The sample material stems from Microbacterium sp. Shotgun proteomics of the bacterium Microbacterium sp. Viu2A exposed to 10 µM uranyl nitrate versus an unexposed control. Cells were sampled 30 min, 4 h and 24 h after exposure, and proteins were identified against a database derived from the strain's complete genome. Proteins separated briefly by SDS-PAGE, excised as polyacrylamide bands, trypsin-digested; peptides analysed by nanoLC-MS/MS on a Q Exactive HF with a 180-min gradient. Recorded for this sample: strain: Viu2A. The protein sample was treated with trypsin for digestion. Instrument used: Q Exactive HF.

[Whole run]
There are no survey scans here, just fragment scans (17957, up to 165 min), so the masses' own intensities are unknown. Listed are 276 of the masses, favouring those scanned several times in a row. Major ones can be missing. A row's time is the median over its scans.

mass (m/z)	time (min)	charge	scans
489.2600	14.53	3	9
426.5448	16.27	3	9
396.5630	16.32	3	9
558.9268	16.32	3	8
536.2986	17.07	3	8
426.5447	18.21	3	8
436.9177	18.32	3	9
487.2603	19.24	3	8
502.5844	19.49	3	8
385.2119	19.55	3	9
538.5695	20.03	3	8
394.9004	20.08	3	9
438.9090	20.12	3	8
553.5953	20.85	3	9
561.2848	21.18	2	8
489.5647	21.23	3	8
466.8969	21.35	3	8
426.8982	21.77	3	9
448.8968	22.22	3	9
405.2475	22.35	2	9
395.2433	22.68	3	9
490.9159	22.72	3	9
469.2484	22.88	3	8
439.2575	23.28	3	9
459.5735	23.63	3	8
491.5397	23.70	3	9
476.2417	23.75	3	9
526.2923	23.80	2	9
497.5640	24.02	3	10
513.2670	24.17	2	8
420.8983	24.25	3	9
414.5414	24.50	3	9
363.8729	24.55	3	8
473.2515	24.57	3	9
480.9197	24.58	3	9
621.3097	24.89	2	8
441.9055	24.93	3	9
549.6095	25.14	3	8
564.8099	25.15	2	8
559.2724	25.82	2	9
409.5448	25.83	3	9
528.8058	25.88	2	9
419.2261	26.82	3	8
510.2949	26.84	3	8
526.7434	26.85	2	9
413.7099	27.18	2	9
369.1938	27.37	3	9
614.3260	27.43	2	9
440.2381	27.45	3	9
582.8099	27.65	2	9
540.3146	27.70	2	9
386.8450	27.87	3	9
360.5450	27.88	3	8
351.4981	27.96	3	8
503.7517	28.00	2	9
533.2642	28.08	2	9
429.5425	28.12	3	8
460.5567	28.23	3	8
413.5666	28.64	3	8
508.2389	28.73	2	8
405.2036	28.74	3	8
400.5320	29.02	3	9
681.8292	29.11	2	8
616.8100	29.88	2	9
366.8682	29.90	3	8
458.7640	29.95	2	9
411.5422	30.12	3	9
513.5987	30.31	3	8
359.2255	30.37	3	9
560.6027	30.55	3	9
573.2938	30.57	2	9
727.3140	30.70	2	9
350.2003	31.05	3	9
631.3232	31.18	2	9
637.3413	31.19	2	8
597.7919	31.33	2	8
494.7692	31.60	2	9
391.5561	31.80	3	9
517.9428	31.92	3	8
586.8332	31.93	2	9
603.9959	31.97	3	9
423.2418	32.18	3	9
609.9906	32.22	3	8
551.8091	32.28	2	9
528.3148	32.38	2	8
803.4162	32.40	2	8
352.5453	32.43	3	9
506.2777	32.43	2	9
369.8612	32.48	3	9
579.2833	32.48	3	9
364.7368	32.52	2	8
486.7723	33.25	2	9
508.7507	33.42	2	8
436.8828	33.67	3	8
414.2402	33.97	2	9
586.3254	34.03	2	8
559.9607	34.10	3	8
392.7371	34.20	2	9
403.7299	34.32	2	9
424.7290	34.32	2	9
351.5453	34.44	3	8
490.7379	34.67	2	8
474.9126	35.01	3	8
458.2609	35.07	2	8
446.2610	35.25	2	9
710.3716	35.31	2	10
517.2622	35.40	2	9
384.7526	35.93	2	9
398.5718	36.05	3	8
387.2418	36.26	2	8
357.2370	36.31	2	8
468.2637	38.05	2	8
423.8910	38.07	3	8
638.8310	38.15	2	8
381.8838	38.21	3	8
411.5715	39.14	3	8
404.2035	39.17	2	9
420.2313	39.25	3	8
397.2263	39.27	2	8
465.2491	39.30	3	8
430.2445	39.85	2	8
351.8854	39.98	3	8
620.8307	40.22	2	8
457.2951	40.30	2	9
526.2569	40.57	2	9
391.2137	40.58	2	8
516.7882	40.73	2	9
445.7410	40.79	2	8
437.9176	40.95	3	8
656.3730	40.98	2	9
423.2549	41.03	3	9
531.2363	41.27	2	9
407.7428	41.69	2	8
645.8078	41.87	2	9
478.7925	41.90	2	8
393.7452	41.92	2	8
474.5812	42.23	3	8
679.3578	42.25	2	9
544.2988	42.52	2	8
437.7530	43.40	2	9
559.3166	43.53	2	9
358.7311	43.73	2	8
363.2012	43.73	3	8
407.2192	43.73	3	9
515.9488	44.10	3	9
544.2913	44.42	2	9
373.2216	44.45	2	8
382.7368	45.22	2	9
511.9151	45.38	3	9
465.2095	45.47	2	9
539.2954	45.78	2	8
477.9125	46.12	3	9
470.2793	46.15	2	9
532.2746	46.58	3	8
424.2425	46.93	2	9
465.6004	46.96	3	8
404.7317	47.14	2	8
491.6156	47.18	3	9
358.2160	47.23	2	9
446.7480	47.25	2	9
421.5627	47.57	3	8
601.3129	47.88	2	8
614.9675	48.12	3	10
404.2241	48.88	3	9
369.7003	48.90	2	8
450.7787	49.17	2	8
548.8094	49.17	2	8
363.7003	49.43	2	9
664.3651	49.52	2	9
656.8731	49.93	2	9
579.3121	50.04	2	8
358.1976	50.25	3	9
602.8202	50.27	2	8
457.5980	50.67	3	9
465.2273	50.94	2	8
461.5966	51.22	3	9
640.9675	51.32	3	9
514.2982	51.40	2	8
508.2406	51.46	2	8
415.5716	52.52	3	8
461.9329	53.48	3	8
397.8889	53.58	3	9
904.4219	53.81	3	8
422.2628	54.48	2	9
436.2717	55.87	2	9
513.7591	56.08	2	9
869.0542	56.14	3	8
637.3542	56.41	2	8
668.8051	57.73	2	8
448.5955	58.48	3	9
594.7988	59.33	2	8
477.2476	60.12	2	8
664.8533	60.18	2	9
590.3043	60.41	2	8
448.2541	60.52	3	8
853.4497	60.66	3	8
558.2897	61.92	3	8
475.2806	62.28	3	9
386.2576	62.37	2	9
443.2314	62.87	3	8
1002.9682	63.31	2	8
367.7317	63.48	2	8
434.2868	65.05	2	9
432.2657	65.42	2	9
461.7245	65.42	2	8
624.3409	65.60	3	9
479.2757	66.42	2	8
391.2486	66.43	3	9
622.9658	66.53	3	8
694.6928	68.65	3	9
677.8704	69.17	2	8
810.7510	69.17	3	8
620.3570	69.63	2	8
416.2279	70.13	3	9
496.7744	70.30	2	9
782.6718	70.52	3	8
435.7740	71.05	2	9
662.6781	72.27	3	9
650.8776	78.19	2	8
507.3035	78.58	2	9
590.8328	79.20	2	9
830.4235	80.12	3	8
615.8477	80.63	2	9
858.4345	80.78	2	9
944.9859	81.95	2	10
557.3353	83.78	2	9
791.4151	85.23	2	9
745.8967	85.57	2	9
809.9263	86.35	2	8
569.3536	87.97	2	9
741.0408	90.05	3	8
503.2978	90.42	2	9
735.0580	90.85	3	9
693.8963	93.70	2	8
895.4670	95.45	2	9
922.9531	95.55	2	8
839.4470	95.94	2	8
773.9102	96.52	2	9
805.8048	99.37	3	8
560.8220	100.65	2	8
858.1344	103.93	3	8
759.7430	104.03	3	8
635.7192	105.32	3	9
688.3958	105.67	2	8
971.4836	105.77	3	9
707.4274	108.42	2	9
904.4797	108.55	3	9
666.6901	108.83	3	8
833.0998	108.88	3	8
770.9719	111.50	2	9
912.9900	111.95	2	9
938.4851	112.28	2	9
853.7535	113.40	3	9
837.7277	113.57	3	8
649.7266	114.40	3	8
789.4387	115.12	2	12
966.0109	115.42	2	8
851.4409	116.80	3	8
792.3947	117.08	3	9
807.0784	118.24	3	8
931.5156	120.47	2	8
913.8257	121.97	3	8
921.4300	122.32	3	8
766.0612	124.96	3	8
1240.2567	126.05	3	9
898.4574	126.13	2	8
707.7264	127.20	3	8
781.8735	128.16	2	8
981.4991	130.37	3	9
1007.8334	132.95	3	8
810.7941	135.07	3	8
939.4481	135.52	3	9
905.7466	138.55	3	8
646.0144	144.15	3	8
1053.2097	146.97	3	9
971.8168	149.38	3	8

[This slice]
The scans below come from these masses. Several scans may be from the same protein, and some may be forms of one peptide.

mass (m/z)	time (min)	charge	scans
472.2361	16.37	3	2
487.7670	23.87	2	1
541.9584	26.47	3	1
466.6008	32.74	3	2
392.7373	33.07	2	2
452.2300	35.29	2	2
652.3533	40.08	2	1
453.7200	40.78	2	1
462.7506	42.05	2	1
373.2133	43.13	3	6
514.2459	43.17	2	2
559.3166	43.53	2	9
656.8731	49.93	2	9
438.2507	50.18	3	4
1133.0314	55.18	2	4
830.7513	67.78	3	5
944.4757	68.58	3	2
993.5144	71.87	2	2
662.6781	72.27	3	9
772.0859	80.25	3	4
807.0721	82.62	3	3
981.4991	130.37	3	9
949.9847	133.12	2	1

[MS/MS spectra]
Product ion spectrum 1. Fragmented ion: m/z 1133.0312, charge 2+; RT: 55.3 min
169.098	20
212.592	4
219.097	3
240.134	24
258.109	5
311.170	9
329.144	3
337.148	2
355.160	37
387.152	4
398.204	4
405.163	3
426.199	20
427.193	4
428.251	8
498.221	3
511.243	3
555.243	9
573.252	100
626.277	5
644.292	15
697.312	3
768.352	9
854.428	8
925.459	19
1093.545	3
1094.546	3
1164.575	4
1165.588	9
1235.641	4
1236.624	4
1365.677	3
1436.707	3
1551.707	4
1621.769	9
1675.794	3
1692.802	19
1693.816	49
Peptide: KVEAPAEEAPAAAEADAAPAADAE
Conf.: 90%
Protein: Small ribosomal subunit protein bS16 (rpsP, A0A4Y4B6K9, Microbacterium maritypicum)
Peak annotations: 573.252 is y6, 355.160 is int. DAAP, 240.134 is int. APA, 426.199 is int. PAADA, 169.098 is int. AP, 1692.802 is b18, 925.459 is b9, 644.292 is y7, 555.243 is y6-H2O, 1621.769 is b17, 311.170 is int. APAA, 854.428 is b8, 428.251 is b4, 258.109 is int. ADA, 626.277 is y7-H2O, 1164.575 is b12, 387.152 is y4-H2O, 1235.641 is b13, 1675.794 is b18-NH3, 405.163 is y4, 1094.546 is b11 isotope, 219.097 is y2, 697.312 is y8-H2O, 329.144 is int. ADAA, 1093.545 is b11, 498.221 is int. PAEEA

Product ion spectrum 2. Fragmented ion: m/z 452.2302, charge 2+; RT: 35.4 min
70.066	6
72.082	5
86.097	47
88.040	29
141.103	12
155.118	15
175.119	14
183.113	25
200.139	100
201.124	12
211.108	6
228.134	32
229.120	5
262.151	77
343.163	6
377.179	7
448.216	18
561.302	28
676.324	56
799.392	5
Peptide: NLDIADSR
Conf.: 99%
Protein: Argininosuccinate synthase (argG, A0ACD4B6H0, Microbacterium maritypicum)
Peak annotations: 200.139 is a2, 262.151 is y2, 676.324 is y6, 86.097 is imm L/I, 228.134 is b2, 88.040 is imm D, 561.302 is y5, 448.216 is y4, 175.119 is y1, 201.124 is int. LD-CO, 377.179 is y3, 211.108 is b2-NH3, 343.163 is b3, 229.120 is int. LD

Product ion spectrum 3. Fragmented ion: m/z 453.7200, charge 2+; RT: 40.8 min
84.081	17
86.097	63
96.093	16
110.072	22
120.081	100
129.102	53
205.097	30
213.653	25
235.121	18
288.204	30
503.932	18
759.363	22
Peptide: FGSPDDLR
Conf.: 90%
Protein: 1,4-alpha-glucan branching enzyme GlgB (glgB, A0A4Y4B6P6, Microbacterium maritypicum)
Peak annotations: 120.081 is imm F, 86.097 is imm L/I, 288.204 is y2, 205.097 is b2, 759.363 is y7

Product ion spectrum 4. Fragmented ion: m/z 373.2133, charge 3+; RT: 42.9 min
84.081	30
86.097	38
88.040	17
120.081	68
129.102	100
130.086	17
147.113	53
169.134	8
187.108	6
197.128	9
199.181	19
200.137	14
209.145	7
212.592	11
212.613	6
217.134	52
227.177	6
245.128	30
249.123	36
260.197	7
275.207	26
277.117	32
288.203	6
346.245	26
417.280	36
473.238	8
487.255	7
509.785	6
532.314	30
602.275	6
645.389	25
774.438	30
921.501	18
Peptide: VPFEIDAAKK
Conf.: 99%
Protein: Small ribosomal subunit protein bS16 (rpsP, A0A4Y4B6K9, Microbacterium maritypicum)
Peak annotations: 129.102 is y1-H2O, 120.081 is imm F, 147.113 is y1, 217.134 is int. PF-CO, 86.097 is imm L/I, 417.280 is y4, 249.123 is int. FE-CO, 277.117 is int. FE, 774.438 is y7, 84.081 is imm K-NH3, 245.128 is int. PF, 532.314 is y5, 346.245 is y3, 275.207 is y2, 645.389 is y6, 921.501 is y8, 88.040 is imm D, 130.086 is y1-NH3, 200.137 is int. AK, 197.128 is b2, 169.134 is a2, 473.238 is b4, 487.255 is int. PFEI, 209.145 is y4 2+, 509.785 is y9 2+

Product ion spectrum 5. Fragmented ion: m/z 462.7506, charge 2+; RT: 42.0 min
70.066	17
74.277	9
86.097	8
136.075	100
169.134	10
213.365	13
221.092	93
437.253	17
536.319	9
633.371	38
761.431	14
Peptide: YGAPVYVR
Conf.: 99%
Protein: 4-hydroxy-3-methylbut-2-enyl diphosphate reductase (NMQ05_12080, A0ACD4B2R6, Microbacterium maritypicum)
Peak annotations: 136.075 is imm Y, 221.092 is b2, 633.371 is y5, 70.066 is imm P, 437.253 is y3, 761.431 is y7, 536.319 is y4

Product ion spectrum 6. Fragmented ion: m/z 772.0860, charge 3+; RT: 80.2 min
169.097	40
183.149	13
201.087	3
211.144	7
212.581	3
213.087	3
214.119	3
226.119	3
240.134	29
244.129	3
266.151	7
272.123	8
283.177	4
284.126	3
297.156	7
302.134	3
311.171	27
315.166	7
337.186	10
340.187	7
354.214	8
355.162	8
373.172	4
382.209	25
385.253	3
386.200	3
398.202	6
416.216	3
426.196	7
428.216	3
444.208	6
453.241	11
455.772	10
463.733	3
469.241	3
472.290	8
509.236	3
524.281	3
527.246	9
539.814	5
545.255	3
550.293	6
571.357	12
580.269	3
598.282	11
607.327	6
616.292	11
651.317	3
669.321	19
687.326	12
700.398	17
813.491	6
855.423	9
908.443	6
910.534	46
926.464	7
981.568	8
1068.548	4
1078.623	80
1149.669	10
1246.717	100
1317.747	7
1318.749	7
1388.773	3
Peptide: AAETATAAPAAAAPAPAPLEVSPLR
Conf.: 99%
Protein: Dihydrolipoamide acetyltransferase component of pyruvate dehydrogenase complex (MLI01_19820, A0A4Y4BAF7, Microbacterium maritypicum)
Peak annotations: 1246.717 is y12, 1078.623 is y10, 910.534 is y8, 169.097 is int. AP, 240.134 is int. AAP, 311.171 is int. AAPA, 382.209 is int. PAAAA, 669.321 is b8-H2O, 700.398 is y6, 183.149 is int. PL-CO, 687.326 is b8, 571.357 is y5, 616.292 is b7, 598.282 is b7-H2O, 455.772 is y8 2+, 337.186 is int. APAP, 1149.669 is y11, 855.423 is b10, 527.246 is b6-H2O, 981.568 is y9, 355.162 is b4-H2O, 272.123 is b3, 472.290 is y4, 1318.749 is y13 isotope, 340.187 is int. PLE, 315.166 is int. ATAA, 1317.747 is y13, 426.196 is b5-H2O, 266.151 is int. PAP, 211.144 is int. PL, 926.464 is b11, 908.443 is b11-H2O, 444.208 is b5, 813.491 is y7, 539.814 is y10 2+, 1068.548 is b13, 373.172 is b4, 1388.773 is y14, 284.126 is int. AET-H2O, 416.216 is a5, 385.253 is y3, 545.255 is b6, 302.134 is int. AET, 201.087 is int. AE, 244.129 is a3, 214.119 is int. AAA

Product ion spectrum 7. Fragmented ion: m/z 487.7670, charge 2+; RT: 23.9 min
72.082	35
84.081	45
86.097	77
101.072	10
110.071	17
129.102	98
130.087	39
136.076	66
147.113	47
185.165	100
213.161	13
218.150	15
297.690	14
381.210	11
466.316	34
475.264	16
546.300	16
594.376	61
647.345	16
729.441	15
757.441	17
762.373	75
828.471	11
Peptide: LVDTAAATGR
Conf.: 90%
Protein: Aminoglycoside phosphotransferase domain-containing protein (MLI01_17330, A0A4Y4B521, Microbacterium maritypicum)
Peak annotations: 185.165 is a2, 86.097 is imm L/I, 762.373 is y8, 72.082 is imm V, 475.264 is y5, 647.345 is y7, 546.300 is y6, 213.161 is b2
Another precursor seems to contribute: RIPVQYAK, 2+, precursor 487.79. Ions: 147.113 is y1, 218.150 is y2, 466.316 is b4, 594.376 is b5, 757.441 is b6, 828.471 is b7

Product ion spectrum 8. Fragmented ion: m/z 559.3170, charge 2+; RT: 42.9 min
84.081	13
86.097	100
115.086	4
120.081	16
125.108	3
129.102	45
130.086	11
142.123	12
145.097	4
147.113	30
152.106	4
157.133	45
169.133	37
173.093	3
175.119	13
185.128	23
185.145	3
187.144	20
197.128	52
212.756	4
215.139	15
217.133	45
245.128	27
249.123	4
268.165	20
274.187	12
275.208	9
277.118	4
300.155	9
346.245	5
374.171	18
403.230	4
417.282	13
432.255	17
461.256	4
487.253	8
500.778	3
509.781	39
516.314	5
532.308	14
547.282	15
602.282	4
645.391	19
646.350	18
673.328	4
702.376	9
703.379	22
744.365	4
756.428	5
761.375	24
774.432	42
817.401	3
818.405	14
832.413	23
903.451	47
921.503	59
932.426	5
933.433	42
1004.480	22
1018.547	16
Same neutral mass as scan 4, in a different charge state and at about the same time. The peaks in common include scan 4's y2, y3, y4, y5, y6, y7, y8 and y9 2+.
Peptide: VPFEIDAAKK
Conf.: 99%
Protein: Small ribosomal subunit protein bS16 (rpsP, A0A4Y4B6K9, Microbacterium maritypicum)
Peak annotations: 86.097 is imm L/I, 921.503 is y8, 197.128 is b2, 129.102 is y1-H2O, 217.133 is int. PF-CO, 774.432 is y7, 509.781 is y9 2+, 169.133 is a2, 147.113 is y1, 245.128 is int. PF, 645.391 is y6, 374.171 is int. PFE, 120.081 is imm F, 1018.547 is y9, 532.308 is y5, 417.282 is y4, 84.081 is imm K-NH3, 130.086 is y1-NH3, 275.208 is y2, 487.253 is int. PFEI, 756.428 is y7-H2O, 346.245 is y3, 277.118 is int. FE, 602.282 is int. PFEID, 249.123 is int. FE-CO, 461.256 is y8 2+, 500.778 is y9-H2O 2+
Another precursor seems to contribute: LADDGEIEVR, 2+, precursor 558.78. Ions: 175.119 is y1, 185.128 is b2, 274.187 is y2, 300.155 is b3, 403.230 is y3, 516.314 is y4, 702.376 is y6, 817.401 is y7, 932.426 is y8

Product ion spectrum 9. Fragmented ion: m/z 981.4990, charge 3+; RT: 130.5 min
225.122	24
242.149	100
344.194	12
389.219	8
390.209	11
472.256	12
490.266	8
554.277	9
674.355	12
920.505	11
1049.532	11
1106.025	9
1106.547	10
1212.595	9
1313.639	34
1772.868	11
Peptide: IQFTIEPLDLDSEKTYEFVNAVTGGR
Conf.: 90%
Protein: Elongation factor G (fusA, A0A4Y4B0X9, Microbacterium maritypicum)
Peak annotations: 242.149 is b2, 1313.639 is y12, 225.122 is b2-NH3, 674.355 is y7, 472.256 is b4-H2O, 1049.532 is y10, 1772.868 is y16, 920.505 is y9, 390.209 is y4, 554.277 is int. PLDLD, 1212.595 is y11, 389.219 is b3, 490.266 is b4

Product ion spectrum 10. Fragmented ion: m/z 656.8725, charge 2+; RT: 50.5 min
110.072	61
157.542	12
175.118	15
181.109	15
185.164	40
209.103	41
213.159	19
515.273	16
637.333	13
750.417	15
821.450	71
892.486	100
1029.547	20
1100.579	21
Peptide: VIAHAALYEAVR
Conf.: 99%
Protein: Amidohydrolase (DC432_14890, A0A2T7VZK8, Microbacterium testaceum)
Peak annotations: 892.486 is y8, 821.450 is y7, 110.072 is imm H, 209.103 is int. AH, 185.164 is a2, 1100.579 is y10, 1029.547 is y9, 213.159 is b2, 515.273 is y9 2+, 750.417 is y6, 175.118 is y1, 181.109 is int. AH-CO, 637.333 is y5

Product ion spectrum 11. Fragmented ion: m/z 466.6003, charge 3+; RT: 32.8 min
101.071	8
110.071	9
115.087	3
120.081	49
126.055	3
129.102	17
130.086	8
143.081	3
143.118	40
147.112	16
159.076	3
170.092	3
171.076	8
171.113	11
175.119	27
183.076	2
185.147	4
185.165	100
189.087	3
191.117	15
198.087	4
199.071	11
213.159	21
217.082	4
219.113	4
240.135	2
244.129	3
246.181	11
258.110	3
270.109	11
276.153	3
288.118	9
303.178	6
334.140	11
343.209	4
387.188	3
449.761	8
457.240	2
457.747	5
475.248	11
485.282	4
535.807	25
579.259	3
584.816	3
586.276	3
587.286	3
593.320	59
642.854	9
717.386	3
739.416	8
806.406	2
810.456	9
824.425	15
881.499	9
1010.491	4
Peptide: LVDTAAATGRVPAR
Conf.: 99%
Protein: Aminoglycoside phosphotransferase domain-containing protein (MLI01_17330, A0A4Y4B521, Microbacterium maritypicum)
Peak annotations: 185.165 is a2, 593.320 is y12 2+, 175.119 is y1, 535.807 is y11 2+, 213.159 is b2, 199.071 is int. DT-H2O, 270.109 is int. DTA-H2O, 642.854 is y13 2+, 810.456 is y8-NH3, 881.499 is y9-NH3, 288.118 is int. DTA, 739.416 is y7-NH3, 449.761 is y9 2+, 217.082 is int. DT, 485.282 is y10 2+, 343.209 is y3, 159.076 is int. TG, 387.188 is int. VDTA, 189.087 is int. DT-CO, 115.087 is int. AA-CO, 143.081 is int. AA, 244.129 is int. TAA

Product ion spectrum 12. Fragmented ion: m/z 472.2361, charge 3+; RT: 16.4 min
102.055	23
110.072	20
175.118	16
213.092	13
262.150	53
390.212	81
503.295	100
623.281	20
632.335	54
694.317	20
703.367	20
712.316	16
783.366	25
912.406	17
Peptide: VTHSESAAELQSR
Conf.: 99%
Protein: Formyltetrahydrofolate deformylase (purU, A0ACD4B4R7, Microbacterium maritypicum)
Peak annotations: 503.295 is y4, 390.212 is y3, 632.335 is y5, 262.150 is y2, 783.366 is b8, 102.055 is imm E, 703.367 is y6, 694.317 is b7-H2O, 110.072 is imm H, 623.281 is b6-H2O, 912.406 is b9, 712.316 is b7, 175.118 is y1

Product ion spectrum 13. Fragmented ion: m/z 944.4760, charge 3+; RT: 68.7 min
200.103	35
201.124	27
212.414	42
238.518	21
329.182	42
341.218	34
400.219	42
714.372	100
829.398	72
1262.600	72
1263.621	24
Peptide: SLQAAGLEVGSIQDVTPQAHN(+0.98)GC(+57.02)RPPK
Conf.: 90%
Protein: 30S ribosomal protein S11 (rpsK, A0ACD4B3U1, Microbacterium maritypicum)
Peak annotations: 714.372 is y6, 829.398 is y7, 1262.600 is y11, 400.219 is b4, 329.182 is b3, 200.103 is int. QA, 341.218 is y3, 201.124 is b2

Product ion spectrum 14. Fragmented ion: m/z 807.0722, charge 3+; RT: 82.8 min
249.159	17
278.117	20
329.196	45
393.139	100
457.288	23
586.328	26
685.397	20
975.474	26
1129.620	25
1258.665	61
Peptide: YNDIQIGDEIETTELVEKPRG
Conf.: 90%
Protein: Translation initiation factor IF-2 (infB, A0AAD4A005, Microbacterium maritypicum)
Peak annotations: 393.139 is b3, 1258.665 is y11, 329.196 is y3, 586.328 is y5, 1129.620 is y10, 457.288 is y4, 278.117 is b2, 685.397 is y6

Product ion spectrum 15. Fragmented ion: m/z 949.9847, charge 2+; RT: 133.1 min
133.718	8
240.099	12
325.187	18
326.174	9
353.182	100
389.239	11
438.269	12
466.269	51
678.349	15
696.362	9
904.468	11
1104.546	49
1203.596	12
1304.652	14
Peptide: (-17.03)-QQLLETVAETDDALLEK
Conf.: 99%
Protein: Elongation factor G (fusA, A0A4Y4B0X9, Microbacterium maritypicum)
Peak annotations: 353.182 is b3, 466.269 is b4, 1104.546 is y10, 325.187 is a3, 678.349 is b6-H2O, 1304.652 is y12, 240.099 is b2, 1203.596 is y11, 389.239 is y3, 904.468 is y8, 696.362 is b6

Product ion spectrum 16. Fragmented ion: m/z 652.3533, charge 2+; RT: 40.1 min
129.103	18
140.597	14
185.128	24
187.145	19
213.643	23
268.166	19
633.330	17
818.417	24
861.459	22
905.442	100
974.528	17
Peptide: ALTISGQVSQGSR
Conf.: 90%
Protein: AAA family ATPase (F6W70_07340, A0AAD3X4P7, Microbacterium maritypicum)
Peak annotations: 905.442 is y9, 818.417 is y8, 185.128 is b2, 268.166 is b3-H2O, 633.330 is y6

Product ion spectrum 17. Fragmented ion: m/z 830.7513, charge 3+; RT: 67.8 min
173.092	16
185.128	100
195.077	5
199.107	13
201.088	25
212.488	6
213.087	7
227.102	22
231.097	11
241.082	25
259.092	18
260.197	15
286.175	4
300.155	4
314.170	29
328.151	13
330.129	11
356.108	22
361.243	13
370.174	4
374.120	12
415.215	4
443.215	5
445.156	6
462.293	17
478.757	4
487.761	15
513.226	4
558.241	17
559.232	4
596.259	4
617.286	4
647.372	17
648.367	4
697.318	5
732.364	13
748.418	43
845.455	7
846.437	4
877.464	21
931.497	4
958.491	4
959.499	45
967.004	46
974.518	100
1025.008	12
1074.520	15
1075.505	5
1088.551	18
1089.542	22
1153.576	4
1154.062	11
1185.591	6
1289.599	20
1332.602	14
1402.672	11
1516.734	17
Peptide: LAEEDPTFRTELNPETGQTTIK
Conf.: 99%
Protein: Elongation factor G (fusA, A0A4Y4B0X9, Microbacterium maritypicum)
Peak annotations: 185.128 is b2, 974.518 is y9, 967.004 is y17 2+, 748.418 is y7, 314.170 is b3, 201.088 is int. AE, 241.082 is int. EE-H2O, 356.108 is int. EED-H2O, 227.102 is int. PE, 877.464 is y8, 1289.599 is b11, 259.092 is int. EE, 1088.551 is y10, 558.241 is b5, 1516.734 is b13, 462.293 is y4, 647.372 is y6, 173.092 is int. AE-CO, 487.761 is y9 2+, 260.197 is y2, 328.151 is int. PET, 199.107 is int. PT, 732.364 is int. PTFRTE, 361.243 is y3, 374.120 is int. EED, 231.097 is int. TE, 330.129 is int. AEE, 1402.672 is b12, 213.087 is int. DP, 445.156 is int. AEED, 443.215 is b4, 958.491 is y17-NH3 2+, 1153.576 is y20 2+, 286.175 is a3, 478.757 is y9-H2O 2+

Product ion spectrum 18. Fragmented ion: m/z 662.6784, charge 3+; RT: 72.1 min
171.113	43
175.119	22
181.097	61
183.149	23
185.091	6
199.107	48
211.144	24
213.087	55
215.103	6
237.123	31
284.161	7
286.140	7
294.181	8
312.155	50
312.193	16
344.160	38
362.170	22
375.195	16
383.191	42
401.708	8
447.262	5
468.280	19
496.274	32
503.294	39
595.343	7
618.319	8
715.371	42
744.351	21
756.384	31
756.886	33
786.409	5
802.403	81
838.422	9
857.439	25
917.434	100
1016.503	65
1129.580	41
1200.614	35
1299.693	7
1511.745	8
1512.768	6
Peptide: IPTYPDVALVDSPDKAER
Conf.: 99%
Protein: Amidohydrolase (DC432_14890, A0A2T7VZK8, Microbacterium testaceum)
Peak annotations: 917.434 is y8, 802.403 is y7, 1016.503 is y9, 181.097 is int. PT-H2O, 213.087 is int. PD, 312.155 is int. PDV, 199.107 is int. PT, 171.113 is int. VA, 715.371 is y6, 383.191 is int. PDVA, 1129.580 is y10, 503.294 is y4, 344.160 is int. PTY-H2O, 1200.614 is y11, 756.886 is y14 2+ isotope, 496.274 is int. PDVAL, 756.384 is y14 2+, 857.439 is b8, 211.144 is b2, 183.149 is a2, 175.119 is y1, 362.170 is int. PTY, 312.193 is b3, 375.195 is y3, 618.319 is y5, 401.708 is y7 2+, 294.181 is b3-H2O, 1511.745 is y14, 1299.693 is y12, 286.140 is int. DVA, 595.343 is int. PDVALV, 215.103 is int. DV, 185.091 is int. SP, 786.409 is b7

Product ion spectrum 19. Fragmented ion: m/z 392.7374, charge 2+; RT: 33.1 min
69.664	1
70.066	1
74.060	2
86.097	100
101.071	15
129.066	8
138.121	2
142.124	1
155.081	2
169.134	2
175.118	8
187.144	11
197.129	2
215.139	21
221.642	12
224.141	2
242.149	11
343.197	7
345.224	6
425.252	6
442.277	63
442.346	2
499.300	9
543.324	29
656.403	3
Peptide: GAITPGLR
Conf.: 99%
Protein: Amidohydrolase (DC432_14890, A0A2T7VZK8, Microbacterium testaceum)
Peak annotations: 86.097 is imm L/I, 442.277 is y4, 543.324 is y5, 215.139 is int. IT, 101.071 is a2, 221.642 is y4 2+, 242.149 is b3, 187.144 is int. IT-CO, 175.118 is y1, 129.066 is b2, 343.197 is b4, 345.224 is y3, 425.252 is y4-NH3, 656.403 is y6, 197.129 is int. IT-H2O, 155.081 is int. PG, 224.141 is b3-H2O, 74.060 is imm T, 70.066 is imm P

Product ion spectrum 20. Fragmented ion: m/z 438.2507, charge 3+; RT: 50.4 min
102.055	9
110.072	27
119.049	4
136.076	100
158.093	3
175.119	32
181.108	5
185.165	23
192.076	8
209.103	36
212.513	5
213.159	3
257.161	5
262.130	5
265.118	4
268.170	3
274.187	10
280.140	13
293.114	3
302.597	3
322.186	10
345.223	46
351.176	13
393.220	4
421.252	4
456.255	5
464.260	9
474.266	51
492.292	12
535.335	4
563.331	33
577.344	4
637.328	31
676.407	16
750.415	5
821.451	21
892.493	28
Same neutral mass as scan 10, in a different charge state and at about the same time. Recurring here: scan 10's b2, y1, y5, y6, y7 and y8.
Peptide: VIAHAALYEAVR
Conf.: 99%
Protein: Amidohydrolase (DC432_14890, A0A2T7VZK8, Microbacterium testaceum)
Peak annotations: 136.076 is imm Y, 474.266 is y4, 345.223 is y3, 209.103 is int. AH, 563.331 is b6, 175.119 is y1, 637.328 is y5, 892.493 is y8, 110.072 is imm H, 185.165 is a2, 821.451 is y7, 676.407 is b7, 280.140 is int. AHA, 351.176 is int. AHAA, 492.292 is b5, 274.187 is y2, 322.186 is int. IAH, 102.055 is imm E, 181.108 is int. AH-CO, 750.415 is y6, 456.255 is y4-H2O, 257.161 is y2-NH3, 393.220 is int. IAHA, 265.118 is int. YE-CO, 535.335 is a6, 421.252 is b4, 158.093 is y1-NH3, 293.114 is int. YE, 213.159 is b2

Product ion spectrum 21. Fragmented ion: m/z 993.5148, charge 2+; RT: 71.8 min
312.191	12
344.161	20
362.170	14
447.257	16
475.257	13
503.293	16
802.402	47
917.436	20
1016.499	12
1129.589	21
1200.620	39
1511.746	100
Same neutral mass as scan 18, in a different charge state and at about the same time. Shared peaks include scan 18's b3, y4, y7, y8, y9, y10, y11 and y14.
Peptide: IPTYPDVALVDSPDKAER
Conf.: 90%
Protein: Amidohydrolase (DC432_14890, A0A2T7VZK8, Microbacterium testaceum)
Peak annotations: 1511.746 is y14, 802.402 is y7, 1200.620 is y11, 1129.589 is y10, 344.161 is int. PTY-H2O, 917.436 is y8, 503.293 is y4, 447.257 is a4, 362.170 is int. PTY, 475.257 is b4, 1016.499 is y9, 312.191 is b3

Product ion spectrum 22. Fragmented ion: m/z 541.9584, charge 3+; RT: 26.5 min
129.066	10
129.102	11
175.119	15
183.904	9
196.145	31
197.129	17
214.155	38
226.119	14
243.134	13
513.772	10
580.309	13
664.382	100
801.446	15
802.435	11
Peptide: EILQNPQHPYTKR
Conf.: 55%
Other candidates: QILENPQHPYTKR (confidence 35%)
The fragments do not clearly separate these candidates.
Protein: a variant or close relative of ABC transporter ATP-binding protein (NMQ05_11845, A0ACD4B2I8, Microbacterium maritypicum), if the peptide is right
Peak annotations, assuming the first: 664.382 is y5, 801.446 is y6, 175.119 is y1, 226.119 is int. PQ, 243.134 is b2, 580.309 is b5-H2O, 513.772 is y8 2+

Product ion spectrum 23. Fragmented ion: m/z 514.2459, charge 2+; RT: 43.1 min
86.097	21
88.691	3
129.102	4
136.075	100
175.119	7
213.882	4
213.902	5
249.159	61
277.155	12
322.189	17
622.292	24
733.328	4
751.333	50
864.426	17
Peptide: YLENGEFR
Conf.: 99%
Protein: Glycerol-3-phosphate dehydrogenase/oxidase (F6W70_07620, A0AAD3X6D5, Microbacterium maritypicum)
Peak annotations: 136.075 is imm Y, 249.159 is a2, 751.333 is y6, 622.292 is y5, 86.097 is imm L/I, 322.189 is y2, 864.426 is y7, 277.155 is b2, 175.119 is y1, 733.328 is y6-H2O

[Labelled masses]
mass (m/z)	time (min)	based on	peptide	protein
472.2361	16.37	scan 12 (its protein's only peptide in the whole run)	VTHSESAAELQSR	purU (rests on one peptide)
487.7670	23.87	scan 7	LVDTAAATGR	Aminoglycoside phosphotransferase domain-containing protein (A0A4Y4B521)
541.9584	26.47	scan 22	EILQNPQHPYTKR (uncertain)	a variant or close relative of ABC transporter ATP-binding protein (A0ACD4B2I8), if the peptide is right
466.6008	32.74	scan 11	LVDTAAATGRVPAR	Aminoglycoside phosphotransferase domain-containing protein (A0A4Y4B521)
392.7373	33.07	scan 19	GAITPGLR	Amidohydrolase (A0A2T7VZK8)
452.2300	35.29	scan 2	NLDIADSR	argG
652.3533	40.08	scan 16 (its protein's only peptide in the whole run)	ALTISGQVSQGSR	AAA family ATPase (A0AAD3X4P7) (rests on one peptide)
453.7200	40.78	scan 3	FGSPDDLR	glgB
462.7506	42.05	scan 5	YGAPVYVR	4-hydroxy-3-methylbut-2-enyl diphosphate reductase (A0ACD4B2R6)
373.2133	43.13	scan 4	VPFEIDAAKK	rpsP
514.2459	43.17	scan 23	YLENGEFR	Glycerol-3-phosphate dehydrogenase/oxidase (A0AAD3X6D5)
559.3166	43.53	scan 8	VPFEIDAAKK	rpsP
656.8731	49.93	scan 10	VIAHAALYEAVR	Amidohydrolase (A0A2T7VZK8)
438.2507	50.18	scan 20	VIAHAALYEAVR	Amidohydrolase (A0A2T7VZK8)
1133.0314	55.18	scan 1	KVEAPAEEAPAAAEADAAPAADAE	rpsP
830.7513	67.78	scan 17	LAEEDPTFRTELNPETGQTTIK	fusA
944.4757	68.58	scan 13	SLQAAGLEVGSIQDVTPQAHN(+0.98)GC(+57.02)RPPK	rpsK
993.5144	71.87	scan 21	IPTYPDVALVDSPDKAER	Amidohydrolase (A0A2T7VZK8)
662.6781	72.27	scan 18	IPTYPDVALVDSPDKAER	Amidohydrolase (A0A2T7VZK8)
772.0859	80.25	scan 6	AAETATAAPAAAAPAPAPLEVSPLR	Dihydrolipoamide acetyltransferase component of pyruvate dehydrogenase complex (A0A4Y4BAF7)
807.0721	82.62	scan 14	YNDIQIGDEIETTELVEKPRG	infB
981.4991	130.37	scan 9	IQFTIEPLDLDSEKTYEFVNAVTGGR	fusA
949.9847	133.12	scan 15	(-17.03)-QQLLETVAETDDALLEK	fusA

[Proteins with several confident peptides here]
- Scans 1, 4 and 8: 2 peptides of Small ribosomal subunit protein bS16 (rpsP, A0A4Y4B6K9, Microbacterium maritypicum). These scans cover residues 100-109 and 119-142 of its 142 residues.
- Scans 7 and 11: 2 peptides of Aminoglycoside phosphotransferase domain-containing protein (MLI01_17330, A0A4Y4B521, Microbacterium maritypicum). These scans cover residues 183-196 of its 477 residues.
- Scans 9, 15 and 17: 3 peptides of Elongation factor G (fusA, A0A4Y4B0X9, Microbacterium maritypicum). These scans cover residues 220-236, 438-459 and 518-543 of its 704 residues.
- Scans 10, 18, 19, 20 and 21: 3 peptides of Amidohydrolase (DC432_14890, A0A2T7VZK8, Microbacterium testaceum). These scans cover residues 129-146, 187-198 and 351-358 of its 388 residues.